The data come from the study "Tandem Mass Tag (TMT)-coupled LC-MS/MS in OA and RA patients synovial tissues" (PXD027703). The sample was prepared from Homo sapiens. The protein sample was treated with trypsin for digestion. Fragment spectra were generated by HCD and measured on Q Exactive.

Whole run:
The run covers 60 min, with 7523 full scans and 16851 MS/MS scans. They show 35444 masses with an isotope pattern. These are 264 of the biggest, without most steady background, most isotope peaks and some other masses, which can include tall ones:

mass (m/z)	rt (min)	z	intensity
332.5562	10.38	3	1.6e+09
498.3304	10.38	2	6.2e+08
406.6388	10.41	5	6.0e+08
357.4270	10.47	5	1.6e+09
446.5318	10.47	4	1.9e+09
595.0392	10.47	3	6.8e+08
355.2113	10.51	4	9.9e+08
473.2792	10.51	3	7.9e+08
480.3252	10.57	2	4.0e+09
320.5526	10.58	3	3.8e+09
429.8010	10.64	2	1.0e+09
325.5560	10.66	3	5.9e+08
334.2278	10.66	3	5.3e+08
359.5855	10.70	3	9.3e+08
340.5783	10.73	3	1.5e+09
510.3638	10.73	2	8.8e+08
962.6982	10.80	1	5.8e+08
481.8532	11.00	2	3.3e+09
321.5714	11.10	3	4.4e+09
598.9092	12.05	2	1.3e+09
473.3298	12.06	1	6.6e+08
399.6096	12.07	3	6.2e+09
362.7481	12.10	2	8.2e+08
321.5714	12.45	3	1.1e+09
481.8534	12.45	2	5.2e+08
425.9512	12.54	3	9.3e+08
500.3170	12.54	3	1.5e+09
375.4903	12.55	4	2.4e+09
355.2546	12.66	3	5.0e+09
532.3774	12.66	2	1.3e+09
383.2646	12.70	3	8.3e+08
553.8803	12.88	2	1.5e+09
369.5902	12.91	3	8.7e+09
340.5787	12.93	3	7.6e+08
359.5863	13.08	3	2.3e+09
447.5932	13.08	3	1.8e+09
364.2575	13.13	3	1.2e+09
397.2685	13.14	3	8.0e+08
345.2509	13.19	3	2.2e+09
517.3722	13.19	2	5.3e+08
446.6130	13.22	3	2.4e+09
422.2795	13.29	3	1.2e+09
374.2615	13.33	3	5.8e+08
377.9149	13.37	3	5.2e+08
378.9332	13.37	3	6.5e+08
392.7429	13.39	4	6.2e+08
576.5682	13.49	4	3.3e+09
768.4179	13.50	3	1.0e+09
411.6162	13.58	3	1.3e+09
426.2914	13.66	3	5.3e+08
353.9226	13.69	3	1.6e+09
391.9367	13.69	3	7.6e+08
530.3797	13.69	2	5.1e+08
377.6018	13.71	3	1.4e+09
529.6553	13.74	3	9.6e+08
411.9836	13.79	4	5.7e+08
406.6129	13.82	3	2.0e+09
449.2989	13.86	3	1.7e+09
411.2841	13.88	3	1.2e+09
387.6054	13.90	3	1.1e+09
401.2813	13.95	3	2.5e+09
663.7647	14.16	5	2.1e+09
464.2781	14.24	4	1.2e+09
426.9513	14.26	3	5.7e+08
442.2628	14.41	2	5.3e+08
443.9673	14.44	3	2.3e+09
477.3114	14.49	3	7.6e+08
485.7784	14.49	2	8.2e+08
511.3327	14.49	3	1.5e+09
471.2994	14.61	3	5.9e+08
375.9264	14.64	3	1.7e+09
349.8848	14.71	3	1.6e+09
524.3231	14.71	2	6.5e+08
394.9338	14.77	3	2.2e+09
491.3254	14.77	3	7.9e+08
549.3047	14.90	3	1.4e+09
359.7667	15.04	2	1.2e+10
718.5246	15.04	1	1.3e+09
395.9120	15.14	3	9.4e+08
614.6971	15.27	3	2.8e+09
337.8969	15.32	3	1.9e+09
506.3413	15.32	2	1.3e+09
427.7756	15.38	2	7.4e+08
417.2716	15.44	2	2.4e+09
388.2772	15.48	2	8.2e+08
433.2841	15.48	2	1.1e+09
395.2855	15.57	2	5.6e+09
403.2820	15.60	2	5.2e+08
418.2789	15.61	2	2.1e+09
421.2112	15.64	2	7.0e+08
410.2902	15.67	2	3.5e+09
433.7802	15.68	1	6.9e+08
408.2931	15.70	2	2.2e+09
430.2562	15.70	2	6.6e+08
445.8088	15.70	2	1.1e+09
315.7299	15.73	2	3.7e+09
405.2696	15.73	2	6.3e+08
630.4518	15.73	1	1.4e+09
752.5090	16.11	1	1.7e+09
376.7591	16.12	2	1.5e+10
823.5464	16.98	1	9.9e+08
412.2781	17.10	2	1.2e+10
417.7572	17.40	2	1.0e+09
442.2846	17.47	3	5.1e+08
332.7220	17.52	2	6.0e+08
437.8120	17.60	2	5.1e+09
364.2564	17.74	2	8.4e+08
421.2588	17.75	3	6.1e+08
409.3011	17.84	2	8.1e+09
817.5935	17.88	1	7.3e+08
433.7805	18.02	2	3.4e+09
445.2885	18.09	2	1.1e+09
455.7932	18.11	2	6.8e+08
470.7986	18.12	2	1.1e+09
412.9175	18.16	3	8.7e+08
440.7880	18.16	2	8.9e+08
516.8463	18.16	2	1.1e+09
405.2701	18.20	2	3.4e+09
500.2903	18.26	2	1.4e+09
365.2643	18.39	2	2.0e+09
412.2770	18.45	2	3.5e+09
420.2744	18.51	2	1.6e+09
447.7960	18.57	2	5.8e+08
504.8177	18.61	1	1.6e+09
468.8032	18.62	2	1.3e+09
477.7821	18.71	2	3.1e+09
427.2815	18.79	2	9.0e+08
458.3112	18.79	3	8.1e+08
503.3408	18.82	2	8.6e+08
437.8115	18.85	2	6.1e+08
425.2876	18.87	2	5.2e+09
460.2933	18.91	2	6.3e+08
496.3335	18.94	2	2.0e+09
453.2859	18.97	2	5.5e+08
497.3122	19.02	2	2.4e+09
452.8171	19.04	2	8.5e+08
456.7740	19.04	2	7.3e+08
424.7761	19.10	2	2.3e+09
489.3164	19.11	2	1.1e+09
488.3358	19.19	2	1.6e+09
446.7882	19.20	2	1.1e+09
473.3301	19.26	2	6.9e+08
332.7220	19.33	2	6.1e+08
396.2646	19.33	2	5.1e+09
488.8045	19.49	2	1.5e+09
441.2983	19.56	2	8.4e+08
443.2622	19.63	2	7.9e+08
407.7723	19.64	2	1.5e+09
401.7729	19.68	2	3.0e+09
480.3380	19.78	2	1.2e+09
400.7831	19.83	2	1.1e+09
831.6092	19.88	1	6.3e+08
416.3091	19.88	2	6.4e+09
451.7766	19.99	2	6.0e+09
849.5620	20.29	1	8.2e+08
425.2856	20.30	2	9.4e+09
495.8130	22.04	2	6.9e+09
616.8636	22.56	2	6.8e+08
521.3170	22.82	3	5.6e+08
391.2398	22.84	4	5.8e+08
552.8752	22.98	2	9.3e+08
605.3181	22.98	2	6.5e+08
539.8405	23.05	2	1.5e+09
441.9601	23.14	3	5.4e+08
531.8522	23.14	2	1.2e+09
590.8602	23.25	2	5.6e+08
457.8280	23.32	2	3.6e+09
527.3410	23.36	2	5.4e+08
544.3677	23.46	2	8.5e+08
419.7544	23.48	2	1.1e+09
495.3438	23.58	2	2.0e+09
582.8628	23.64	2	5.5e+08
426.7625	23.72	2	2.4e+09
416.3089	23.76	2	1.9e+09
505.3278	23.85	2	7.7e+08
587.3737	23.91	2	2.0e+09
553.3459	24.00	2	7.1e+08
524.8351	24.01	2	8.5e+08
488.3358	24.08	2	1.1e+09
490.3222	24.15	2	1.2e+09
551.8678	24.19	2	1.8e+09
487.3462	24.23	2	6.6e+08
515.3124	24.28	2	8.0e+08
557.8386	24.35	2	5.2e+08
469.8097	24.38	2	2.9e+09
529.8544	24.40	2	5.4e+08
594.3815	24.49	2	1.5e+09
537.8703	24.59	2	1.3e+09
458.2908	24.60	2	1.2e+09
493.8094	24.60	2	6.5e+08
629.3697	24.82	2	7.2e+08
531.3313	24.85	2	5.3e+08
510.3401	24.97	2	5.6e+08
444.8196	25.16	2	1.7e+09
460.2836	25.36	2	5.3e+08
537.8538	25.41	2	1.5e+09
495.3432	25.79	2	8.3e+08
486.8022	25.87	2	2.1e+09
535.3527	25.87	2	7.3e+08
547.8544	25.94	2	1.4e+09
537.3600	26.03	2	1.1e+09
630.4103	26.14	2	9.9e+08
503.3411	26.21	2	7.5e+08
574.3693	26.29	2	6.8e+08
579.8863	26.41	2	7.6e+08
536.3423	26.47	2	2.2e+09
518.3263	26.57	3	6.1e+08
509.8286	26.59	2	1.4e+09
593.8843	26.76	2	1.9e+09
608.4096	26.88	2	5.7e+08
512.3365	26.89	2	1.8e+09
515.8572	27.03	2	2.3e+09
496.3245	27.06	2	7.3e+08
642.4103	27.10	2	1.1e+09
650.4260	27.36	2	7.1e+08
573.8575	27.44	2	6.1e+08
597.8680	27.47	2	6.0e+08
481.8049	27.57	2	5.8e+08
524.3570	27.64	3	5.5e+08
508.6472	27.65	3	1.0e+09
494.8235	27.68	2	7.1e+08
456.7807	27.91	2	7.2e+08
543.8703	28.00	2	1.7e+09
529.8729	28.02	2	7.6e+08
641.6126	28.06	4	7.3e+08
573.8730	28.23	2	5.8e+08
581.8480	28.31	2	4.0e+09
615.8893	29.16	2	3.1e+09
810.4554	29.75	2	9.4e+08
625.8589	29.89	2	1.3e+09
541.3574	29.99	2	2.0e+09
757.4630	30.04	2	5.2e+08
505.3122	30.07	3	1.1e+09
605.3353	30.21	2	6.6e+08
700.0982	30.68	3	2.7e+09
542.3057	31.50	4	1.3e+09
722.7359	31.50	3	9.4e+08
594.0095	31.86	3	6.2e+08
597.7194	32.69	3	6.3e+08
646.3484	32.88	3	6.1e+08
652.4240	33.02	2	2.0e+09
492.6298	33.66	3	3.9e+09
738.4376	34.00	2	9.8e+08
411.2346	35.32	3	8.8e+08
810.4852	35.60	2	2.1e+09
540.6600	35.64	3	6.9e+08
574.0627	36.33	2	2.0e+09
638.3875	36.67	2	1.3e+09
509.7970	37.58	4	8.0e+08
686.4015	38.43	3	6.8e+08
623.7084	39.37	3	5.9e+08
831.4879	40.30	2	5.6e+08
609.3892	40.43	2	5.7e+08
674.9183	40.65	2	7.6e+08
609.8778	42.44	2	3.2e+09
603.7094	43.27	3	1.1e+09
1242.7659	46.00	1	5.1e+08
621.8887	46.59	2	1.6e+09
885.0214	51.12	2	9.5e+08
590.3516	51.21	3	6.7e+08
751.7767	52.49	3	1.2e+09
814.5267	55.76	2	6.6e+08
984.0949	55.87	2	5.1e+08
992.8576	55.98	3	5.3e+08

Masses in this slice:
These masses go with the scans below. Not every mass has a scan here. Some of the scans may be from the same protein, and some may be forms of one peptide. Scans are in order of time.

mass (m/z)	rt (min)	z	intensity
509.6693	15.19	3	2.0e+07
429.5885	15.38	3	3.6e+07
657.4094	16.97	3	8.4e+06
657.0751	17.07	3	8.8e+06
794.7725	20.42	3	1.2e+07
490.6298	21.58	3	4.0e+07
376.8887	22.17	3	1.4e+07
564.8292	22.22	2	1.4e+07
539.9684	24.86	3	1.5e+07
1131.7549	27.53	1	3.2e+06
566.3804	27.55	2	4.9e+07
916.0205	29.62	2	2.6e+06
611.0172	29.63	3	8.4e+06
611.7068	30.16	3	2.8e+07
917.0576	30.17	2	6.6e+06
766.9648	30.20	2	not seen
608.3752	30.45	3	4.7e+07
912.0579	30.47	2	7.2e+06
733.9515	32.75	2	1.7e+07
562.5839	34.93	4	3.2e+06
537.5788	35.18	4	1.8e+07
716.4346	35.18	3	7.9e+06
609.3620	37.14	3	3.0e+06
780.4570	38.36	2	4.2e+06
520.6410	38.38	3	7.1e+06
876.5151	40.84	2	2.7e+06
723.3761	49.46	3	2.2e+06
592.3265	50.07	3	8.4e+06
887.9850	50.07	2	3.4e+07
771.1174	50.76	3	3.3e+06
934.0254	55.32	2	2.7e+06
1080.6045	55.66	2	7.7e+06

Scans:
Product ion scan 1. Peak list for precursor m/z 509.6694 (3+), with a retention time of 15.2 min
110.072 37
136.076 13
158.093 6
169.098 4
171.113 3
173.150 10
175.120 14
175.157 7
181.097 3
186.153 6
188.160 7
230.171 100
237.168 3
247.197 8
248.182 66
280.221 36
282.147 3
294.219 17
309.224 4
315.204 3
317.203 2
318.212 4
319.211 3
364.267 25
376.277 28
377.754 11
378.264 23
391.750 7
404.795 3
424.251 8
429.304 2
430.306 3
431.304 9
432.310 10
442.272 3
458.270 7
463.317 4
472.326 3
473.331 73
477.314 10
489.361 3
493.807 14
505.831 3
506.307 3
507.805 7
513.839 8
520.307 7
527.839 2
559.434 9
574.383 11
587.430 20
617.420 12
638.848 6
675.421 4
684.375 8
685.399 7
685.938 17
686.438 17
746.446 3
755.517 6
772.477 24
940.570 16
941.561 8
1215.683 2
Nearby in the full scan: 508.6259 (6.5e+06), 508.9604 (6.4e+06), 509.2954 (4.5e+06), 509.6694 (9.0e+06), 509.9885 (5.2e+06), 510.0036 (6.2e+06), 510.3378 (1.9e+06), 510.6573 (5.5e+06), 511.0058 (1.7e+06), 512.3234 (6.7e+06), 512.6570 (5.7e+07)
Peaks accounted for: 230.171 = intact tag; 237.168 = y2^2; 294.219 = b1^2; 376.277 = y1; 378.264 = b3^2; 473.331 = y2; 477.314 = b5^2; 527.839 = b6^2; 559.434 = a1; 574.383 = y3; 587.430 = b1; 675.421 = y4; 755.517 = b3; 772.477 = y5; 940.570 = y7
Best hit: [+229.1629]-K[+229.1629]PAPTTPK[+229.1629]
Confidence: 99%
Protein: Proteoglycan 4 (PRG4, Q92954)

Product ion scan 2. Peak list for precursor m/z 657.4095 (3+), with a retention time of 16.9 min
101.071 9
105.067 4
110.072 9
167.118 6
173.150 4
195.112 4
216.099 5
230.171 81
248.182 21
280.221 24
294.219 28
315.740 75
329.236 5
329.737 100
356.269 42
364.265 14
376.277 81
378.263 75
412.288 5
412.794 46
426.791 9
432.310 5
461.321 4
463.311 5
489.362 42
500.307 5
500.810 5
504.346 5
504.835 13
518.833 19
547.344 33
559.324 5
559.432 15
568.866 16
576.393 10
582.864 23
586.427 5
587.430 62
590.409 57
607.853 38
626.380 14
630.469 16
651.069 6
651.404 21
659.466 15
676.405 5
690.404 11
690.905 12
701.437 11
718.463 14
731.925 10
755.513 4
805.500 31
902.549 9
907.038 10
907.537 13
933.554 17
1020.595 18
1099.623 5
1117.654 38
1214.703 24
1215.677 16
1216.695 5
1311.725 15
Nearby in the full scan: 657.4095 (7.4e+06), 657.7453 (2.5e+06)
Peaks accounted for: 101.071 = imm. Q; 167.118 = internal-PP-CO; 195.112 = internal-PP; 216.099 = internal-SQ; 230.171 = intact tag; 294.219 = b1^2; 329.737 = b2^2; 376.277 = y1; 378.263 = b3^2; 426.791 = b4^2; 489.362 = y2; 518.833 = b6^2; 547.344 = b7^2; 559.324 = y9^2; 559.432 = a1; 582.864 = b8^2; 587.430 = b1; 590.409 = y3; 607.853 = y10^2; 626.380 = b9^2; 630.469 = a2; 651.069 = precursor-H2O^3; 651.404 = precursor-NH3^3; 690.404 = b10^2; 690.905 = b10^2 iso1; 701.437 = y4-NH3; 718.463 = y4; 731.925 = b11-H2O^2; 755.513 = b3; 805.500 = y5; 933.554 = y7; 1020.595 = y8; 1099.623 = y9-H2O; 1117.654 = y9; 1214.703 = y10
Best hit: [+229.1629]-K[+229.1629]APPPSGASQTIK[+229.1629] picked at isotope +1
Confidence: 99%
Protein: Proteoglycan 4 (PRG4, Q92954)

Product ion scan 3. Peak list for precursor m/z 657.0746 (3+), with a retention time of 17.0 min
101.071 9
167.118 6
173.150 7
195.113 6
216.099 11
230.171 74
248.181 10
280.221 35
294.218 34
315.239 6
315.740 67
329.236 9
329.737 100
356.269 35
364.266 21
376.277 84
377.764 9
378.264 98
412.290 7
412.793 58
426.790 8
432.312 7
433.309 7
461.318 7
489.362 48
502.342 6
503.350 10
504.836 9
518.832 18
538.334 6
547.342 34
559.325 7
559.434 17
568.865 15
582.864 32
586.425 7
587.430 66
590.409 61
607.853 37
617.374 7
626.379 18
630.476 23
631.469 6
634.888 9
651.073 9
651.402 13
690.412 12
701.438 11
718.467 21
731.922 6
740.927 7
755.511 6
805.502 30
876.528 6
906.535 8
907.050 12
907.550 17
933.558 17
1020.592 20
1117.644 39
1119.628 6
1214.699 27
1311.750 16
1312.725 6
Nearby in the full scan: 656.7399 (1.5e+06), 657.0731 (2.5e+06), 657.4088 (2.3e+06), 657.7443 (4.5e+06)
Peaks accounted for: 101.071 = imm. Q; 167.118 = internal-PP-CO; 195.113 = internal-PP; 216.099 = internal-SQ; 230.171 = intact tag; 294.218 = b1^2; 329.737 = b2^2; 376.277 = y1; 378.264 = b3^2; 426.790 = b4^2; 489.362 = y2; 518.832 = b6^2; 538.334 = b7-H2O^2; 547.342 = b7^2; 559.325 = y9^2; 559.434 = a1; 582.864 = b8^2; 587.430 = b1; 590.409 = y3; 607.853 = y10^2; 617.374 = b9-H2O^2; 626.379 = b9^2; 630.476 = a2; 651.073 = precursor-H2O^3; 651.402 = precursor-NH3^3; 690.412 = b10^2; 701.438 = y4-NH3; 718.467 = y4; 731.922 = b11-H2O^2; 740.927 = b11^2; 805.502 = y5; 933.558 = y7; 1020.592 = y8; 1117.644 = y9; 1214.699 = y10; 1311.750 = y11
Best hit: [+229.1629]-K[+229.1629]APPPSGASQTIK[+229.1629]
Confidence: 99%
Protein: Proteoglycan 4 (PRG4, Q92954)

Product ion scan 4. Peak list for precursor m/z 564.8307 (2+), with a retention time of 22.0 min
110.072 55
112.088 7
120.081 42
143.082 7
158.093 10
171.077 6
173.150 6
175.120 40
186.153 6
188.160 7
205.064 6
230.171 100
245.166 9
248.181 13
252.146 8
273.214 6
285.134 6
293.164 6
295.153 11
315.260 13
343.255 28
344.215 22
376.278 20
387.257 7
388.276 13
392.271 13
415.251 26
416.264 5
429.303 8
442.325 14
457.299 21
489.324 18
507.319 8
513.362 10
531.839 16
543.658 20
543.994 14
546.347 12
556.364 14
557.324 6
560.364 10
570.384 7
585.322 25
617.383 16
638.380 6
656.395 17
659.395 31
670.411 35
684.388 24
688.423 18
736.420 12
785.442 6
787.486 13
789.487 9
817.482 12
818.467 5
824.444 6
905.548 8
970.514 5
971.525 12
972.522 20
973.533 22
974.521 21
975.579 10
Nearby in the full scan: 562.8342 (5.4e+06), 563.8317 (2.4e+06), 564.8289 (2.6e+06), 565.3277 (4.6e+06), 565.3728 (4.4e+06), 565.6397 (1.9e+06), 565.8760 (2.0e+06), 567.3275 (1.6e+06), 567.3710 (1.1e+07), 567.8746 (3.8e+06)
Peaks accounted for: 110.072 = imm. H; 112.088 = imm. R-NH3; 120.081 = imm. F; 158.093 = y1-NH3; 175.120 = y1; 230.171 = intact tag; 295.153 = y2-NH3; 344.215 = b1; 429.303 = a2; 457.299 = b2; 556.364 = b3; 670.411 = b4; 785.442 = y6; 789.487 = a5; 817.482 = b5
Best hit: [+229.1629]-NLVNFHR
Confidence: 98%
Protein: Phospholipase A2, membrane associated (PLA2G2A, P14555)

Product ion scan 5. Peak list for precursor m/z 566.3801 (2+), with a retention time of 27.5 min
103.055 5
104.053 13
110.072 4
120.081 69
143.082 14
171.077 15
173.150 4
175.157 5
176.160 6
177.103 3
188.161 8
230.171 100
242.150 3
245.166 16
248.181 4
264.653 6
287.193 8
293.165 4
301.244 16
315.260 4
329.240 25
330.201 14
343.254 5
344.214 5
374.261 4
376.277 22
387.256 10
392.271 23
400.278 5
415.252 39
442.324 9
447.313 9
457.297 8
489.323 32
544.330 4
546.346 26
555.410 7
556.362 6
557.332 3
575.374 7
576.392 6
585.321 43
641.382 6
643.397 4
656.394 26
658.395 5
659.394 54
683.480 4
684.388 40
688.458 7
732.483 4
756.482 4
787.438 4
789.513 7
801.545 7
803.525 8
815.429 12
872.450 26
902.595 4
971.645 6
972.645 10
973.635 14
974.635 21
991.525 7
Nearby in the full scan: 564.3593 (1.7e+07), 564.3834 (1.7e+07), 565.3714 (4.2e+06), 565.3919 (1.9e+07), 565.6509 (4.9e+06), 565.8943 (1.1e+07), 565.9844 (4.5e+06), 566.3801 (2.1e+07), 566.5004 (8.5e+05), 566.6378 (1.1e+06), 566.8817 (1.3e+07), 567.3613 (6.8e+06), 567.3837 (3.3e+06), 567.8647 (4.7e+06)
Peaks accounted for: 230.171 = intact tag; 301.244 = a1; 329.240 = b1; 376.277 = y1; 400.278 = b2; 457.297 = b3; 544.330 = b4; 643.397 = b5; 732.483 = y5; 756.482 = b6; 803.525 = y6
Best hit: [+229.1629]-VAGSVLK[+229.1629]
Confidence: 90%
Protein: Sodium-dependent phosphate transport protein 2C (SLC34A3, Q8N130)

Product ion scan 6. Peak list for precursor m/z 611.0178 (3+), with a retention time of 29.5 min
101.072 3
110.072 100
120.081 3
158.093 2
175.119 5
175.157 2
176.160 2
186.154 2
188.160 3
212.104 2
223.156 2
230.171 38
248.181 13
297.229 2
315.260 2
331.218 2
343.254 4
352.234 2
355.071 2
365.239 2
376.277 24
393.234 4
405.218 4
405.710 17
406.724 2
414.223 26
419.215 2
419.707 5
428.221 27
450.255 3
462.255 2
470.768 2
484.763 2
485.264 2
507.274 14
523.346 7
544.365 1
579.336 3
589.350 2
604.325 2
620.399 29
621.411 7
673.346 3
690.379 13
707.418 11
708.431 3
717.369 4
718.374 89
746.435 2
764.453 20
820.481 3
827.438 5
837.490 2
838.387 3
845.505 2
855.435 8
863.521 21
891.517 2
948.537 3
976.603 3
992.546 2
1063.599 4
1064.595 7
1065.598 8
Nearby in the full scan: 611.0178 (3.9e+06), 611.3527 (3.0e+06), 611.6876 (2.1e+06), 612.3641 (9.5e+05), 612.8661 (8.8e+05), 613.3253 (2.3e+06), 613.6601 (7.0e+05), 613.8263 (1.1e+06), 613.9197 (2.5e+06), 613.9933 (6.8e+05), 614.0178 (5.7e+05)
Peaks accounted for: 110.072 = imm. H; 120.081 = imm. F; 212.104 = internal-PN; 230.171 = intact tag; 365.239 = a1; 376.277 = y1; 393.234 = b1; 419.215 = b6-H2O^2; 419.707 = b6-NH3^2; 428.221 = b6^2; 450.255 = b2; 484.763 = b7^2; 485.264 = b7^2 iso1; 507.274 = b3; 523.346 = y2; 604.325 = b4; 620.399 = y3; 690.379 = a5; 718.374 = b5; 746.435 = y5-H2O; 764.453 = y5; 827.438 = a6; 845.505 = y6-H2O; 855.435 = b6; 863.521 = y6; 976.603 = y7
Best hit: [+229.1629]-YGGPNHIVGSPFK[+229.1629]
Confidence: 99%
Protein: Filamin-B (FLNB, O75369)

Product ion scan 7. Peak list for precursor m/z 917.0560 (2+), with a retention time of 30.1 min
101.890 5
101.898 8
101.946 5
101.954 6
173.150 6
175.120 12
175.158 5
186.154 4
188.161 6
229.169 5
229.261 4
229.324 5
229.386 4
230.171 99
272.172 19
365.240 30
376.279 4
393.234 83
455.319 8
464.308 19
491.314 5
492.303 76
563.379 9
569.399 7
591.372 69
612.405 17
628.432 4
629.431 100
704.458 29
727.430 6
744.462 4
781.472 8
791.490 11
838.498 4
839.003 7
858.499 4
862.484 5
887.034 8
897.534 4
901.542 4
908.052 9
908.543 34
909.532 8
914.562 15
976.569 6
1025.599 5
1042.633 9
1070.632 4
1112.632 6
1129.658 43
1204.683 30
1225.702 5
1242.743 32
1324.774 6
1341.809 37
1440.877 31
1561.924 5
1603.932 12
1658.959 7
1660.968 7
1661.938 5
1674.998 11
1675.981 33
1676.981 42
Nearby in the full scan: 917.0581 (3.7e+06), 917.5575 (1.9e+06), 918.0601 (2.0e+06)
Peaks accounted for: 175.120 = y1; 230.171 = intact tag; 272.172 = y2; 365.240 = a1; 393.234 = b1; 455.319 = internal-K[+229.1629]P; 464.308 = a2; 492.303 = b2; 563.379 = a3; 591.372 = b3; 612.405 = y3-NH3; 629.431 = y3; 704.458 = b4; 727.430 = y4-NH3; 744.462 = y4; 781.472 = b10^2; 791.490 = b5; 897.534 = y6-NH3; 901.542 = b6-H2O; 908.052 = precursor-H2O^2; 908.543 = precursor-NH3^2; 914.562 = y6; 976.569 = b7; 1025.599 = y7-NH3; 1042.633 = y7; 1112.632 = y8-NH3; 1129.658 = y8; 1204.683 = b9; 1225.702 = y9-NH3; 1242.743 = y9; 1324.774 = y10-NH3; 1341.809 = y10; 1440.877 = y11; 1561.924 = b10
Best hit: [+229.1629]-YVVISQGLDK[+229.1629]PR
Confidence: 99%
Protein: Prolow-density lipoprotein receptor-related protein 1 (LRP1, Q07954)

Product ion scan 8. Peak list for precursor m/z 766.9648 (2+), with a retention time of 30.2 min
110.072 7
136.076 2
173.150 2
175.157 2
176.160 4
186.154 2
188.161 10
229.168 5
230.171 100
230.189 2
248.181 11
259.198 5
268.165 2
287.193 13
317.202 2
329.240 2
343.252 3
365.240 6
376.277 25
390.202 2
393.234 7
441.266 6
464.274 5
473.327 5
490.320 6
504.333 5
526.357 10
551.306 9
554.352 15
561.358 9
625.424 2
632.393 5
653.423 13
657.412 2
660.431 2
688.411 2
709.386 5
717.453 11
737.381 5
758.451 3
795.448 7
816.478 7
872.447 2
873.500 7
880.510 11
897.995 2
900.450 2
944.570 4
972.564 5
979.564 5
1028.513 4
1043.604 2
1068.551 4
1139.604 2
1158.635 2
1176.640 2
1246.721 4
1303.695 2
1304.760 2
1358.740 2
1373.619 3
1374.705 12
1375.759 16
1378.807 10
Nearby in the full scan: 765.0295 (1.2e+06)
Peaks accounted for: 136.076 = imm. Y; 230.171 = intact tag; 259.198 = a1; 268.165 = internal-PGL; 287.193 = b1; 376.277 = y1; 441.266 = b3; 490.320 = y2; 526.357 = a4; 554.352 = b4; 561.358 = y3; 625.424 = a5; 653.423 = b5; 660.431 = y4; 717.453 = y5; 758.451 = precursor-NH3^2; 816.478 = b6; 873.500 = b7; 880.510 = y6; 972.564 = b8; 979.564 = y7; 1043.604 = b9; 1246.721 = y10
Best hit: [+229.1629]-GPGLVYGVANK[+229.1629]
Confidence: 99%
Protein: Filamin-B (FLNB, O75369)

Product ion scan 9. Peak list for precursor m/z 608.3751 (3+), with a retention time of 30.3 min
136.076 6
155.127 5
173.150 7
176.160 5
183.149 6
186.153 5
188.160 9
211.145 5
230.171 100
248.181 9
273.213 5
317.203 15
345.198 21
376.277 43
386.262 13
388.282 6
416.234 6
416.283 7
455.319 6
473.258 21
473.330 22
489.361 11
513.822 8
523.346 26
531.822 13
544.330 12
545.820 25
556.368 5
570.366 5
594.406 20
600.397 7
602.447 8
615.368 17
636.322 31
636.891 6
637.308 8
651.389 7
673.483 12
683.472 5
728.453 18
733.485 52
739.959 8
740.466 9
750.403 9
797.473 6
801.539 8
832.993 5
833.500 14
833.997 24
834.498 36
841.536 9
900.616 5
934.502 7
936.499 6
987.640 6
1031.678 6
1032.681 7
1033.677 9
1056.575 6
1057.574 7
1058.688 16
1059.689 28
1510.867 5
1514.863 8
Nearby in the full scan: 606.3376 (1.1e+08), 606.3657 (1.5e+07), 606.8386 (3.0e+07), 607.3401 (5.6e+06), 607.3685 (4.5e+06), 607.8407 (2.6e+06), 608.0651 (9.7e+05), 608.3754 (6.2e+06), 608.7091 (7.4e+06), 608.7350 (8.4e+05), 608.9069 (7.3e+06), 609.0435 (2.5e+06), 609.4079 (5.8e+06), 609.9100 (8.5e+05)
Peaks accounted for: 136.076 = imm. Y; 230.171 = intact tag; 317.203 = a1; 345.198 = b1; 376.277 = y1; 416.234 = b2; 473.258 = b3; 523.346 = y2; 545.820 = b6^2; 594.406 = y6^2; 636.322 = b4; 733.485 = y4; 739.959 = y9^2; 740.466 = y9^2 iso1
Best hit: [+229.1629]-DAGYPK[+229.1629]PIFK[+229.1629]
Confidence: 99%
Protein: Proteoglycan 4 (PRG4, Q92954)

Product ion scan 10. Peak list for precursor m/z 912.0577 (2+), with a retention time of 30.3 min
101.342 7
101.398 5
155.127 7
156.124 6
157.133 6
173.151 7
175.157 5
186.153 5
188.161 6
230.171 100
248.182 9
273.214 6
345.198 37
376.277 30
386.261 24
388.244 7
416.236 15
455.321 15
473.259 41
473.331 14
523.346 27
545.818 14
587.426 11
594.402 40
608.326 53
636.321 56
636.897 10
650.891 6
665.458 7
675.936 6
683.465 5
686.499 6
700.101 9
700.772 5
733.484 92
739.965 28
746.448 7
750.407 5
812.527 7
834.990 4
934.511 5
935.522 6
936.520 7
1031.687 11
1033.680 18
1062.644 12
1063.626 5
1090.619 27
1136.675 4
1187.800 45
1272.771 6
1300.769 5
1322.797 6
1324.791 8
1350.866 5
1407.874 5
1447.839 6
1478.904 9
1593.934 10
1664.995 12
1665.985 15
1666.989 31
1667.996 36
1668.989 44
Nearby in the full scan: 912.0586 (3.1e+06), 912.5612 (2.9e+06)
Same neutral mass as scan 9, in a different charge state and at about the same time. Recurring here: that scan's b3, b4, b6^2, y1, y2, y4, y6^2 and y9^2.
Peaks accounted for: 230.171 = intact tag; 345.198 = b1; 376.277 = y1; 388.244 = a2; 416.236 = b2; 455.321 = internal-PK[+229.1629]; 473.259 = b3; 523.346 = y2; 545.818 = b6^2; 594.402 = y6^2; 608.326 = a4; 636.321 = b4; 650.891 = b8^2; 665.458 = internal-PK[+229.1629]PI; 675.936 = y7^2; 733.484 = y4; 739.965 = y9^2; 812.527 = internal-PK[+229.1629]PIF; 1062.644 = a6; 1090.619 = b6; 1187.800 = y6; 1272.771 = a8; 1300.769 = b8; 1350.866 = y7; 1407.874 = y8; 1447.839 = b9; 1478.904 = y9
Best hit: [+229.1629]-DAGYPK[+229.1629]PIFK[+229.1629]
Confidence: 99%
Protein: Proteoglycan 4 (PRG4, Q92954)

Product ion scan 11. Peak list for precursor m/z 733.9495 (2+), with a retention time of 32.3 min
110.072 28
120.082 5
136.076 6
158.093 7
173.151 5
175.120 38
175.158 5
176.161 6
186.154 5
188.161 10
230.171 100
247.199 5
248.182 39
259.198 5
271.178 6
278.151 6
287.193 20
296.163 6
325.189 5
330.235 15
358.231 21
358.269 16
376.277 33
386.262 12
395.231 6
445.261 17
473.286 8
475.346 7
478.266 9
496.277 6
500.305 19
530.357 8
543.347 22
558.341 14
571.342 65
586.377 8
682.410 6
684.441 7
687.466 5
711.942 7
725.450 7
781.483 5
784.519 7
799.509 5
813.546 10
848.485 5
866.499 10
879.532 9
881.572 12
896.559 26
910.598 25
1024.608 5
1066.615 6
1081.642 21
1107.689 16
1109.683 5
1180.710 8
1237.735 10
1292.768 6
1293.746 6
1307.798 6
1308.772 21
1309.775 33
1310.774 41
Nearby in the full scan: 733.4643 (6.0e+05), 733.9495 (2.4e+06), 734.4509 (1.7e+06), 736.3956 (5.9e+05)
Peaks accounted for: 158.093 = y1-NH3; 175.120 = y1; 230.171 = intact tag; 259.198 = a1; 271.178 = y2-NH3; 278.151 = internal-PPT-H2O; 287.193 = b1; 296.163 = internal-PPT; 358.269 = a2; 386.262 = b2; 395.231 = internal-PPTV; 496.277 = internal-PPTVT; 500.305 = b4; 543.347 = a5; 571.342 = b5; 684.441 = y6-H2O; 799.509 = y7; 848.485 = b8-H2O; 866.499 = b8; 879.532 = y8-NH3; 896.559 = y8; 1066.615 = b10; 1081.642 = y11; 1180.710 = y12
Best hit: [+229.1629]-GVGGAPPTVTLLR
Confidence: 99%
Protein: Prolow-density lipoprotein receptor-related protein 1 (LRP1, Q07954)

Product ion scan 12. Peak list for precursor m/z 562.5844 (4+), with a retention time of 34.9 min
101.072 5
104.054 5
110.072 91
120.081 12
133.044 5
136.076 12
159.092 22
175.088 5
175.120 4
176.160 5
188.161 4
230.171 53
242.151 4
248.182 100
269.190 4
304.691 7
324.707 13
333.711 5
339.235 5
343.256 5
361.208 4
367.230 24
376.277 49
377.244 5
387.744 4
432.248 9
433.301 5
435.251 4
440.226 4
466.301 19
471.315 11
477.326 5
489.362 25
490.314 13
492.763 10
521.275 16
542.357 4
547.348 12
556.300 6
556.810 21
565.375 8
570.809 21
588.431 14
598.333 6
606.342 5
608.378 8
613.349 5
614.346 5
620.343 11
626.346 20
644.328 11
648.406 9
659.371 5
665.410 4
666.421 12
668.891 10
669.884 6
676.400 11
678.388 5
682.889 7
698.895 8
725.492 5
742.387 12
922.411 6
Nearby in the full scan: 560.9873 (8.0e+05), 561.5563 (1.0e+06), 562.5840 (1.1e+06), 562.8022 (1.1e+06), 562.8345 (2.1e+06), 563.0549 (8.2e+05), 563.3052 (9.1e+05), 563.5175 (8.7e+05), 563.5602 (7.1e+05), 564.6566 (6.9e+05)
Peaks accounted for: 101.072 = imm. Q; 110.072 = imm. H; 133.044 = imm. C(cam); 230.171 = intact tag; 324.707 = b4-H2O^2; 333.711 = b4^2; 339.235 = a1; 367.230 = b1; 376.277 = y1; 466.301 = b2; 489.362 = y2; 547.348 = b3-H2O; 556.300 = y7-NH3^2; 565.375 = b3; 588.431 = y3; 614.346 = y8^2; 648.406 = b4-H2O; 666.421 = b4; 725.492 = y4
Best hit: [+229.1629]-HVVTLLQVQDC[+57.0215]HVLK[+229.1629]
Confidence: 99%
Protein: Large ribosomal subunit protein uL3m (MRPL3, P09001)

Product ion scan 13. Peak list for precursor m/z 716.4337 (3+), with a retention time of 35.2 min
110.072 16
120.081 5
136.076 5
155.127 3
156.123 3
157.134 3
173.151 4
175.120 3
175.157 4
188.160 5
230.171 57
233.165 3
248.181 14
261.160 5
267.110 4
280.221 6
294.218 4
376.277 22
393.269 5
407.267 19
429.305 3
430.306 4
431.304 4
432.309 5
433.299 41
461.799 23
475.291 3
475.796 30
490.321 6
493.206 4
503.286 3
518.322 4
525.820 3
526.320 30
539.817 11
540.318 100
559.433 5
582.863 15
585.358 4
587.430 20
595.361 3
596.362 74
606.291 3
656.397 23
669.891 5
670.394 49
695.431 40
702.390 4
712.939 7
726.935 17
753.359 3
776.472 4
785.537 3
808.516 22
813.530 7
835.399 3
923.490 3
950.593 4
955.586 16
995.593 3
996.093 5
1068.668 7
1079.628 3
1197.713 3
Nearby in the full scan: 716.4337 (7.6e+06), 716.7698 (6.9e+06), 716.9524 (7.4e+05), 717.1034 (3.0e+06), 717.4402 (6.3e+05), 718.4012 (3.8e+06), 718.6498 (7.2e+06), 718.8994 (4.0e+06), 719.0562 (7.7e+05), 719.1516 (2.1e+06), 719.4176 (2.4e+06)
Peaks accounted for: 110.072 = imm. H; 120.081 = imm. F; 136.076 = imm. Y; 230.171 = intact tag; 233.165 = internal-LF-CO; 261.160 = internal-LF; 267.110 = internal-EH; 294.218 = b1^2; 376.277 = y1; 407.267 = b3^2; 433.299 = y2; 475.796 = b4^2; 493.206 = internal-PEHE; 503.286 = internal-ELFL; 526.320 = y7-NH3^2; 540.318 = b5^2; 559.433 = a1; 587.430 = b1; 596.362 = y3; 606.291 = internal-PEHEL; 670.394 = b7^2; 695.431 = y4; 726.935 = b8^2; 753.359 = internal-PEHELF; 776.472 = b9^2; 785.537 = a3; 808.516 = y5; 813.530 = b3; 950.593 = b4; 955.586 = y6; 1068.668 = y7; 1079.628 = b5; 1197.713 = y8
Best hit: [+229.1629]-K[+229.1629]PEHELFLVYGK[+229.1629]
Confidence: 99%
Protein: Prolow-density lipoprotein receptor-related protein 1 (LRP1, Q07954)

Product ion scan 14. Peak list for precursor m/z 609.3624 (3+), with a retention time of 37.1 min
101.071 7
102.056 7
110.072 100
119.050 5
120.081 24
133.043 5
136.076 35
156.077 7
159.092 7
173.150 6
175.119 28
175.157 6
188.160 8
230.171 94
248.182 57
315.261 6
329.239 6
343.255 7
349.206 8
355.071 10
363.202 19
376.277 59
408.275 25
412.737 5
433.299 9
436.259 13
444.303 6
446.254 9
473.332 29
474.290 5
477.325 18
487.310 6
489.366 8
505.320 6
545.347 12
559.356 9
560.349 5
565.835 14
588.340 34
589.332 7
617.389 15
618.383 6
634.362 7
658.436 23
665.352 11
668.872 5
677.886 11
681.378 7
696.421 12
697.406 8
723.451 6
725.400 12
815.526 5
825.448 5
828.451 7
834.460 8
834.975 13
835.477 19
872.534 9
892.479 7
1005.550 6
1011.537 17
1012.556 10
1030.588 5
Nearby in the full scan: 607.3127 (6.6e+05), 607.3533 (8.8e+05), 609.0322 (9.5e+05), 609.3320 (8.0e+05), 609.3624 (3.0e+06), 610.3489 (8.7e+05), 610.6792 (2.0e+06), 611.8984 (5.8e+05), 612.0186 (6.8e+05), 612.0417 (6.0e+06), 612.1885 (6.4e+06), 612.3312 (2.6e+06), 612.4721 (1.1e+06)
Peaks accounted for: 102.056 = imm. E; 110.072 = imm. H; 159.092 = imm. W; 175.119 = y1; 230.171 = intact tag; 315.261 = a1; 343.255 = b1; 408.275 = b3^2; 559.356 = y5; 565.835 = b5^2; 634.362 = b6^2; 668.872 = b7-H2O^2; 677.886 = b7^2; 696.421 = y6; 815.526 = b3; 825.448 = y7; 1011.537 = y8
Best hit: [+229.1629]-LK[+229.1629]DWEHSIALR
Confidence: 99%
Protein: Scavenger receptor class A member 5 (SCARA5, Q6ZMJ2)
Probable second peptide in the scan: [+229.1629]-TLTIVDTGIGM[+15.9949]TK[+229.1629]/3 at m/z 608.69, with 376.277 = y1; 444.303 = b2; 477.325 = y2; 545.347 = b3; 658.436 = b4; 681.378 = y4; 872.534 = b6

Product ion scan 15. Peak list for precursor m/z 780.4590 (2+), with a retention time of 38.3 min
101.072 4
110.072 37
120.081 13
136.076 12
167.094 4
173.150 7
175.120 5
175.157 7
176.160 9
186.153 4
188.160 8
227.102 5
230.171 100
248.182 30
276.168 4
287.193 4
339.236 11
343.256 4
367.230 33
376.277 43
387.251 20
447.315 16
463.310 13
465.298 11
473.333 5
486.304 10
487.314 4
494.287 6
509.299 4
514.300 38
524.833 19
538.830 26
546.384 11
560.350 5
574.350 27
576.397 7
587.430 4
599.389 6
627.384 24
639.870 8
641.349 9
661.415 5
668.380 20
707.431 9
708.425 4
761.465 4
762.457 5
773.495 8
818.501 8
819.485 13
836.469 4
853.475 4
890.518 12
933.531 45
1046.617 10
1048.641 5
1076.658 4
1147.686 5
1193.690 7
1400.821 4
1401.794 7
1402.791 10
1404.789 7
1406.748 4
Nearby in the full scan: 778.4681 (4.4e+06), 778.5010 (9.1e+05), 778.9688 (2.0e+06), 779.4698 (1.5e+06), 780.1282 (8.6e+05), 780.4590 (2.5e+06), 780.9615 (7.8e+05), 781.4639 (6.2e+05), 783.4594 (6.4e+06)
Peaks accounted for: 110.072 = imm. H; 120.081 = imm. F; 230.171 = intact tag; 339.236 = a1; 367.230 = b1; 376.277 = y1; 463.310 = y2; 486.304 = a2; 514.300 = b2; 576.397 = y3; 599.389 = a3; 627.384 = b3; 707.431 = y4; 836.469 = y5; 853.475 = b5; 933.531 = y6; 1046.617 = y7; 1193.690 = y8
Best hit: [+229.1629]-HFLPEMLSK[+229.1629]
Confidence: 99%
Protein: Eukaryotic translation initiation factor 4 gamma 2 (EIF4G2, P78344)

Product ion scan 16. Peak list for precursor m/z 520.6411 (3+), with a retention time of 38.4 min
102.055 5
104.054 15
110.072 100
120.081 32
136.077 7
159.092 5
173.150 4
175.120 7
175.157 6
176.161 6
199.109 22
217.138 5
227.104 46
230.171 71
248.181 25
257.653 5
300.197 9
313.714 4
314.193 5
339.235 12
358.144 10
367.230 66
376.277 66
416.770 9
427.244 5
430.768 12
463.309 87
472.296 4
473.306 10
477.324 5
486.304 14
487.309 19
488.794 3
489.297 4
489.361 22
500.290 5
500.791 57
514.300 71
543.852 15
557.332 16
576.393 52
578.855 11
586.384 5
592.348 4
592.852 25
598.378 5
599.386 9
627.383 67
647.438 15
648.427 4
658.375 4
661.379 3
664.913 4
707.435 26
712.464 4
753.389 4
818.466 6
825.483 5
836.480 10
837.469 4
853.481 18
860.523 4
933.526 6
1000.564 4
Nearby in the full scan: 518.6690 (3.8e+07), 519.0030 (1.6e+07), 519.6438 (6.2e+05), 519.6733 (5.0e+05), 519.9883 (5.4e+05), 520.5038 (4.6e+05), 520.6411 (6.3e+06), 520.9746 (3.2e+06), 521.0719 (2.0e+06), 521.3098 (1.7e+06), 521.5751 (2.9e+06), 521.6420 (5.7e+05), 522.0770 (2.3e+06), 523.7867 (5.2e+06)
The same neutral mass as scan 15, at another charge and at about the same time. Recurring here: scan 15's b3, b5, y1, y2, y3, y4, y5 and y6.
Peaks accounted for: 102.055 = imm. E; 104.054 = imm. M; 110.072 = imm. H; 120.081 = imm. F; 199.109 = internal-PE-CO; 227.104 = internal-PE; 230.171 = intact tag; 257.653 = b2^2; 314.193 = b3^2; 339.235 = a1; 358.144 = internal-PEM; 367.230 = b1; 376.277 = y1; 427.244 = b5^2; 463.309 = y2; 486.304 = a2; 514.300 = b2; 576.393 = y3; 599.386 = a3; 627.383 = b3; 707.435 = y4; 818.466 = y5-H2O; 825.483 = a5; 836.480 = y5; 853.481 = b5; 933.526 = y6
Best hit: [+229.1629]-HFLPEMLSK[+229.1629]
Confidence: 99%
Protein: Eukaryotic translation initiation factor 4 gamma 2 (EIF4G2, P78344)

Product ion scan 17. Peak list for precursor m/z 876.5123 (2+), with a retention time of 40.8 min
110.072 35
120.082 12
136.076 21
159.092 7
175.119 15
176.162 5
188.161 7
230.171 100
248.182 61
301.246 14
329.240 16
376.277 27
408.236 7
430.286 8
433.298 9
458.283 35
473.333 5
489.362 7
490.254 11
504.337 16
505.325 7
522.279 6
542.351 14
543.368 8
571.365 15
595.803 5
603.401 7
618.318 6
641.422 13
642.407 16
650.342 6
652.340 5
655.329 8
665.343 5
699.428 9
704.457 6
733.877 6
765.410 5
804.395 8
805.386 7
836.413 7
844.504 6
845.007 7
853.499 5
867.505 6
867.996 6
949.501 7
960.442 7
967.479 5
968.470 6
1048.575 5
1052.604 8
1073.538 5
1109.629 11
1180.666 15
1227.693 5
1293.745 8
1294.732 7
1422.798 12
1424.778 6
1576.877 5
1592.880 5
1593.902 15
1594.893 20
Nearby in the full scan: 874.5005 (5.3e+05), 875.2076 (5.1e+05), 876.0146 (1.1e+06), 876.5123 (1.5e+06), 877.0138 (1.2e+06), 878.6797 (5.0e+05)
Peaks accounted for: 136.076 = imm. Y; 159.092 = imm. W; 230.171 = intact tag; 376.277 = y1; 504.337 = y2; 522.279 = b2; 603.401 = y3; 650.342 = b3; 704.457 = y4; 836.413 = b4; 867.505 = precursor-H2O^2; 867.996 = precursor-NH3^2; 949.501 = b5; 1048.575 = b6
Best hit: [+229.1629]-YEQWIVTVQK[+229.1629]
Confidence: 98%
Protein: Antiviral innate immune response receptor RIG-I (RIGI, O95786)
Probable second peptide in the scan: [+229.1629]-VEIAGPGFINVHLR/2 at m/z 876.01, with 175.119 = y1; 458.283 = b2; 571.365 = b3; 642.407 = b4; 699.428 = b5; 853.499 = b7; 1052.604 = y9; 1109.629 = y10; 1180.666 = y11; 1227.693 = b10; 1293.745 = y12; 1422.798 = y13

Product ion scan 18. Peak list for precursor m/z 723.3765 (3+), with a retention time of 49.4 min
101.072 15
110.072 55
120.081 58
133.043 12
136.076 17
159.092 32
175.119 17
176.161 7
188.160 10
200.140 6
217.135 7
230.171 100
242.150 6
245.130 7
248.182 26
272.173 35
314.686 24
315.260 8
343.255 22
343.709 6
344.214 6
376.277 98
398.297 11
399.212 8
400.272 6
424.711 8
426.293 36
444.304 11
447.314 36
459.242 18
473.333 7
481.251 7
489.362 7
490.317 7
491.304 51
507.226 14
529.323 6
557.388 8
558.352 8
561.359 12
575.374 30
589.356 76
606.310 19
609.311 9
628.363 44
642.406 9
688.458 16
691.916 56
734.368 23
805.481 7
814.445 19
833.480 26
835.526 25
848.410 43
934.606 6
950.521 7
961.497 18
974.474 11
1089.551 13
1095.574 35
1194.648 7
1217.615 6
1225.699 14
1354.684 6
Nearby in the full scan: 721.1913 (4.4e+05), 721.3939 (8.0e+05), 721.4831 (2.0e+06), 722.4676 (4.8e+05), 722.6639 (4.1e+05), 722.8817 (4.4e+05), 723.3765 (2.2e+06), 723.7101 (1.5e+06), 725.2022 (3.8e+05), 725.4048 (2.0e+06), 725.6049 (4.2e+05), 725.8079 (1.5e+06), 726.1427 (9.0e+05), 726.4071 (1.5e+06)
Peaks accounted for: 110.072 = imm. H; 120.081 = imm. F; 133.043 = imm. C(cam); 136.076 = imm. Y; 159.092 = imm. W; 217.135 = internal-PF-CO; 230.171 = intact tag; 245.130 = internal-PF; 314.686 = y3^2; 376.277 = y1; 398.297 = a2; 399.212 = y4-NH3^2; 426.293 = b2; 491.304 = y2; 507.226 = internal-PFFD; 561.359 = a3; 589.356 = b3; 628.363 = y3; 805.481 = a5; 814.445 = y4; 833.480 = b5; 974.474 = y5; 1095.574 = b7; 1194.648 = b8; 1354.684 = b9
Best hit: [+229.1629]-PVYPFFDVC[+57.0215]WHDK[+229.1629]
Confidence: 99%
Protein: Tripartite motif-containing protein 72 (TRIM72, Q6ZMU5)

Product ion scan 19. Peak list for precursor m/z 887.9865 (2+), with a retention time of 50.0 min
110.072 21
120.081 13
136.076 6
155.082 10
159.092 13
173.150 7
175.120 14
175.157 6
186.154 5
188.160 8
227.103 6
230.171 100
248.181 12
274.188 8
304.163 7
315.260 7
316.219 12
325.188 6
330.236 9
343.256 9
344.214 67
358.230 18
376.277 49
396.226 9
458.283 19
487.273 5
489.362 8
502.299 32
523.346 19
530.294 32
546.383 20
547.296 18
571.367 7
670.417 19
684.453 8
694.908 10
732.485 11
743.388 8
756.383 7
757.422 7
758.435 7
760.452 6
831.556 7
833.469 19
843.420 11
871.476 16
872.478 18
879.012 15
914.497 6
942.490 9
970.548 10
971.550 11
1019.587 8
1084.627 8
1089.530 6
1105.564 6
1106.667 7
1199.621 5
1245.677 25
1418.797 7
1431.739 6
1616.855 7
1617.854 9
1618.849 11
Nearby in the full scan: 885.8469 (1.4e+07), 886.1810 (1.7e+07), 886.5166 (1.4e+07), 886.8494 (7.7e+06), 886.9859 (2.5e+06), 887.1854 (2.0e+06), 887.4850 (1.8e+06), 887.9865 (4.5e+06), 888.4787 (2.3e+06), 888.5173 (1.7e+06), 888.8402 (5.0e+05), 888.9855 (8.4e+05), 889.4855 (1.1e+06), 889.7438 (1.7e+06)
Peaks accounted for: 120.081 = imm. F; 136.076 = imm. Y; 159.092 = imm. W; 230.171 = intact tag; 316.219 = a1; 344.214 = b1; 376.277 = y1; 502.299 = a2; 523.346 = y2; 530.294 = b2; 670.417 = y3; 756.383 = b4; 833.469 = y4; 843.420 = b5; 914.497 = a6; 942.490 = b6; 1019.587 = y6; 1105.564 = b7; 1245.677 = y8; 1431.739 = y9
Best hit: [+229.1629]-NWPESVYFFK[+229.1629]
Confidence: 99%
Protein: Proteoglycan 4 (PRG4, Q92954)

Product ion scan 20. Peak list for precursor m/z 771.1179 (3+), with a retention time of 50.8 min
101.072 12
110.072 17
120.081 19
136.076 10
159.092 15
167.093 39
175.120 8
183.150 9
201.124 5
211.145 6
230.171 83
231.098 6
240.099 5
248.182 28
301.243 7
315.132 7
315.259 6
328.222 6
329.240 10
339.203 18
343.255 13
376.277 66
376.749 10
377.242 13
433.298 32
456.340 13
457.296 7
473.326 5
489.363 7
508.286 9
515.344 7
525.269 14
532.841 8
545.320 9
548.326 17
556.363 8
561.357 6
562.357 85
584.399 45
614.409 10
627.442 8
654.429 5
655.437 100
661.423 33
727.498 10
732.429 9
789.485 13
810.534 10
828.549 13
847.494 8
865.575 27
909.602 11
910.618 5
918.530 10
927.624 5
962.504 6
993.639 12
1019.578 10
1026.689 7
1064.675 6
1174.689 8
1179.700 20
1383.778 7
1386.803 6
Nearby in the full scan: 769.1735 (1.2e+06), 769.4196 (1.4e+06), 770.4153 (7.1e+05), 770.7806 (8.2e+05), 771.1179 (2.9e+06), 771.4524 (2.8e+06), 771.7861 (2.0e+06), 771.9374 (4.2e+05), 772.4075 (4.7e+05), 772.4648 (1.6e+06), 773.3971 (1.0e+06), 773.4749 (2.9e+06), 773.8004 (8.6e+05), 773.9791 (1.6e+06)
Peaks accounted for: 101.072 = imm. Q; 159.092 = imm. W; 183.150 = internal-PL-CO; 211.145 = internal-PL; 230.171 = intact tag; 231.098 = internal-TE; 315.132 = internal-QAD; 315.259 = a1; 339.203 = internal-PLQ; 343.255 = b1; 376.277 = y1; 456.340 = b2; 525.269 = internal-PLQAD; 562.357 = y2; 584.399 = b3; 627.442 = a4; 655.437 = b4; 661.423 = y3; 789.485 = y4; 865.575 = b6; 918.530 = y5; 993.639 = b7; 1019.578 = y6; 1064.675 = b8; 1179.700 = b9
Best hit: [+229.1629]-LLQAPLQADLTEQVWK[+229.1629]
Confidence: 90%
Protein: Scavenger receptor class A member 5 (SCARA5, Q6ZMJ2)

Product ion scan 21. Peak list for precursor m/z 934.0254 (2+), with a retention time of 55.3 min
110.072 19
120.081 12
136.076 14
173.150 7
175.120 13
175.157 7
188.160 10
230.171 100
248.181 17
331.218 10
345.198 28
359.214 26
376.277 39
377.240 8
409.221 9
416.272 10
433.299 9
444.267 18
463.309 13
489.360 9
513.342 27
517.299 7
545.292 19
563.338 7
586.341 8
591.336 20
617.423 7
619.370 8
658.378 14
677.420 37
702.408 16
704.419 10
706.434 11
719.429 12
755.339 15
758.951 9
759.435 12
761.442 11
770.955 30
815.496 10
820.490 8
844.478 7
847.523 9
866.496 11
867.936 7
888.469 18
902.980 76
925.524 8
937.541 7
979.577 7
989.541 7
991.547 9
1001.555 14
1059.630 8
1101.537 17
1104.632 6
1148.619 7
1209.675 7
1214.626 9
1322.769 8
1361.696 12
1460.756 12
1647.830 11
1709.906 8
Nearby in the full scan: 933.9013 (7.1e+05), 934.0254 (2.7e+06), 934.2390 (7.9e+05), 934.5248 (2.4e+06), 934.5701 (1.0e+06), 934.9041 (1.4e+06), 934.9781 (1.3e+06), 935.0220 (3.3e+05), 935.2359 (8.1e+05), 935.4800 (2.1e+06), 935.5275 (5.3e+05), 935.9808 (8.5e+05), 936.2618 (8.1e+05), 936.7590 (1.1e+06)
Peaks accounted for: 120.081 = imm. F; 230.171 = intact tag; 331.218 = a1; 359.214 = b1; 376.277 = y1; 463.309 = y2; 517.299 = a2; 545.292 = b2; 658.378 = b3; 702.408 = y4-NH3; 719.429 = y4; 759.435 = b4; 866.496 = y5; 888.469 = b5; 979.577 = y6; 1001.555 = b6; 1148.619 = b7; 1209.675 = y8; 1322.769 = y9
Best hit: [+229.1629]-EWLTELFQQSK[+229.1629]
Confidence: 99%
Protein: Eukaryotic translation initiation factor 4 gamma 2 (EIF4G2, P78344)

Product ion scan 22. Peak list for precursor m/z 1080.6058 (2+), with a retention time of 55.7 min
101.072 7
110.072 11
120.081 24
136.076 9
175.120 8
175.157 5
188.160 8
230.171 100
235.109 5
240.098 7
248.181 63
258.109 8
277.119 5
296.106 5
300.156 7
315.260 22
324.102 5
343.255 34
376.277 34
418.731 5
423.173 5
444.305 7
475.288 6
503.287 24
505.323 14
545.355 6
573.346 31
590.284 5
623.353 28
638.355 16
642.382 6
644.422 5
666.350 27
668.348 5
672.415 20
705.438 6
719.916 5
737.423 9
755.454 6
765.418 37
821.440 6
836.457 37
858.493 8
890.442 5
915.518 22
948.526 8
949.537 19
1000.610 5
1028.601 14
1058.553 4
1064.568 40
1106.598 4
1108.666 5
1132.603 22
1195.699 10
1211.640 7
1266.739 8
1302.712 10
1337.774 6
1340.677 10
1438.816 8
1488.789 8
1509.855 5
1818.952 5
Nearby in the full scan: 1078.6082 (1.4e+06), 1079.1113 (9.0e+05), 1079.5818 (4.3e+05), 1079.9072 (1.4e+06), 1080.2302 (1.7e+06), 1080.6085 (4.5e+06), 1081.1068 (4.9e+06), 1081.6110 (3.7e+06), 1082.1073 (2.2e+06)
Peaks accounted for: 120.081 = imm. F; 175.120 = y1; 230.171 = intact tag; 315.260 = a1; 343.255 = b1; 444.305 = b2; 545.355 = a3; 573.346 = b3; 623.353 = y5; 644.422 = a4; 672.415 = b4; 858.493 = b5; 915.518 = b6; 948.526 = y8; 1000.610 = a7; 1028.601 = b7; 1132.603 = y10; 1302.712 = y12; 1488.789 = y13
Best hit: [+229.1629]-ITEVWGIPSPIDTVFTR
Confidence: 99%
Protein: Proteoglycan 4 (PRG4, Q92954)

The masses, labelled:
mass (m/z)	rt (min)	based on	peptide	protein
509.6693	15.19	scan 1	[+229.1629]-K[+229.1629]PAPTTPK[+229.1629]	PRG4
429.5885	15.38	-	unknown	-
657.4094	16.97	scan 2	[+229.1629]-K[+229.1629]APPPSGASQTIK[+229.1629] picked at isotope +1	PRG4
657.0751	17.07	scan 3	[+229.1629]-K[+229.1629]APPPSGASQTIK[+229.1629]	PRG4
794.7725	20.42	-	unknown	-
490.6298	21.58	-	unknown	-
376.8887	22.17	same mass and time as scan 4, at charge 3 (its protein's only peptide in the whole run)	[+229.1629]-NLVNFHR	PLA2G2A (rests on one peptide)
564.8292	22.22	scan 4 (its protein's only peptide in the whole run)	[+229.1629]-NLVNFHR	PLA2G2A (rests on one peptide)
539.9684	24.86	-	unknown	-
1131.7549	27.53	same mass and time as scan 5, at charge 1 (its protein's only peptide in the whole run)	[+229.1629]-VAGSVLK[+229.1629]	SLC34A3 (rests on one peptide)
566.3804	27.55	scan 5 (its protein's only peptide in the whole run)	[+229.1629]-VAGSVLK[+229.1629]	SLC34A3 (rests on one peptide)
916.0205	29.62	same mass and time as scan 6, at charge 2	[+229.1629]-YGGPNHIVGSPFK[+229.1629]	FLNB
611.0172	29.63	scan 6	[+229.1629]-YGGPNHIVGSPFK[+229.1629]	FLNB
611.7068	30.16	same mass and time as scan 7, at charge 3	[+229.1629]-YVVISQGLDK[+229.1629]PR	LRP1
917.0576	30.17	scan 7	[+229.1629]-YVVISQGLDK[+229.1629]PR	LRP1
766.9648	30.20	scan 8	[+229.1629]-GPGLVYGVANK[+229.1629]	FLNB
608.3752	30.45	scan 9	[+229.1629]-DAGYPK[+229.1629]PIFK[+229.1629]	PRG4
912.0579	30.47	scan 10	[+229.1629]-DAGYPK[+229.1629]PIFK[+229.1629]	PRG4
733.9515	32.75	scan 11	[+229.1629]-GVGGAPPTVTLLR	LRP1
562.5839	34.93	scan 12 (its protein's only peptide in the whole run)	[+229.1629]-HVVTLLQVQDC[+57.0215]HVLK[+229.1629]	MRPL3 (rests on one peptide)
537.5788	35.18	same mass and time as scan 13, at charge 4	[+229.1629]-K[+229.1629]PEHELFLVYGK[+229.1629]	LRP1
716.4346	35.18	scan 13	[+229.1629]-K[+229.1629]PEHELFLVYGK[+229.1629]	LRP1
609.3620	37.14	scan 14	[+229.1629]-LK[+229.1629]DWEHSIALR	SCARA5
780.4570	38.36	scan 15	[+229.1629]-HFLPEMLSK[+229.1629]	EIF4G2
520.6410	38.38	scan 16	[+229.1629]-HFLPEMLSK[+229.1629]	EIF4G2
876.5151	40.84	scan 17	[+229.1629]-YEQWIVTVQK[+229.1629]	RIGI
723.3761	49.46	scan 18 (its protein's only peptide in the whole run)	[+229.1629]-PVYPFFDVC[+57.0215]WHDK[+229.1629]	TRIM72 (rests on one peptide)
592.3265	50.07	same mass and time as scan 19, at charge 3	[+229.1629]-NWPESVYFFK[+229.1629]	PRG4
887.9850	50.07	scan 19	[+229.1629]-NWPESVYFFK[+229.1629]	PRG4
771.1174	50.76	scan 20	[+229.1629]-LLQAPLQADLTEQVWK[+229.1629]	SCARA5
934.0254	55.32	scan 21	[+229.1629]-EWLTELFQQSK[+229.1629]	EIF4G2
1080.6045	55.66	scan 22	[+229.1629]-ITEVWGIPSPIDTVFTR	PRG4

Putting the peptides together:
- Scans 1, 2, 3, 9, 10, 19 and 22: 5 peptides of Proteoglycan 4 (PRG4, Q92954). These scans cover residues 118-130, 442-449, 1185-1201, 1225-1234 and 1254-1263 of its 1404 residues.
- Scans 6 and 8: 2 peptides of Filamin-B (FLNB, O75369). These scans cover residues 1828-1838 and 2456-2468 of its 2602 residues.
- Scans 7, 11 and 13: 3 peptides of Prolow-density lipoprotein receptor-related protein 1 (LRP1, Q07954). These scans cover residues 521-532, 771-783 and 2000-2011 of its 4544 residues.
- Scans 14 and 20: 2 peptides of Scavenger receptor class A member 5 (SCARA5, Q6ZMJ2). These scans cover residues 112-127 and 289-299 of its 495 residues.
- Scans 15, 16 and 21: 2 peptides of Eukaryotic translation initiation factor 4 gamma 2 (EIF4G2, P78344). These scans cover residues 576-584 and 688-698 of its 907 residues.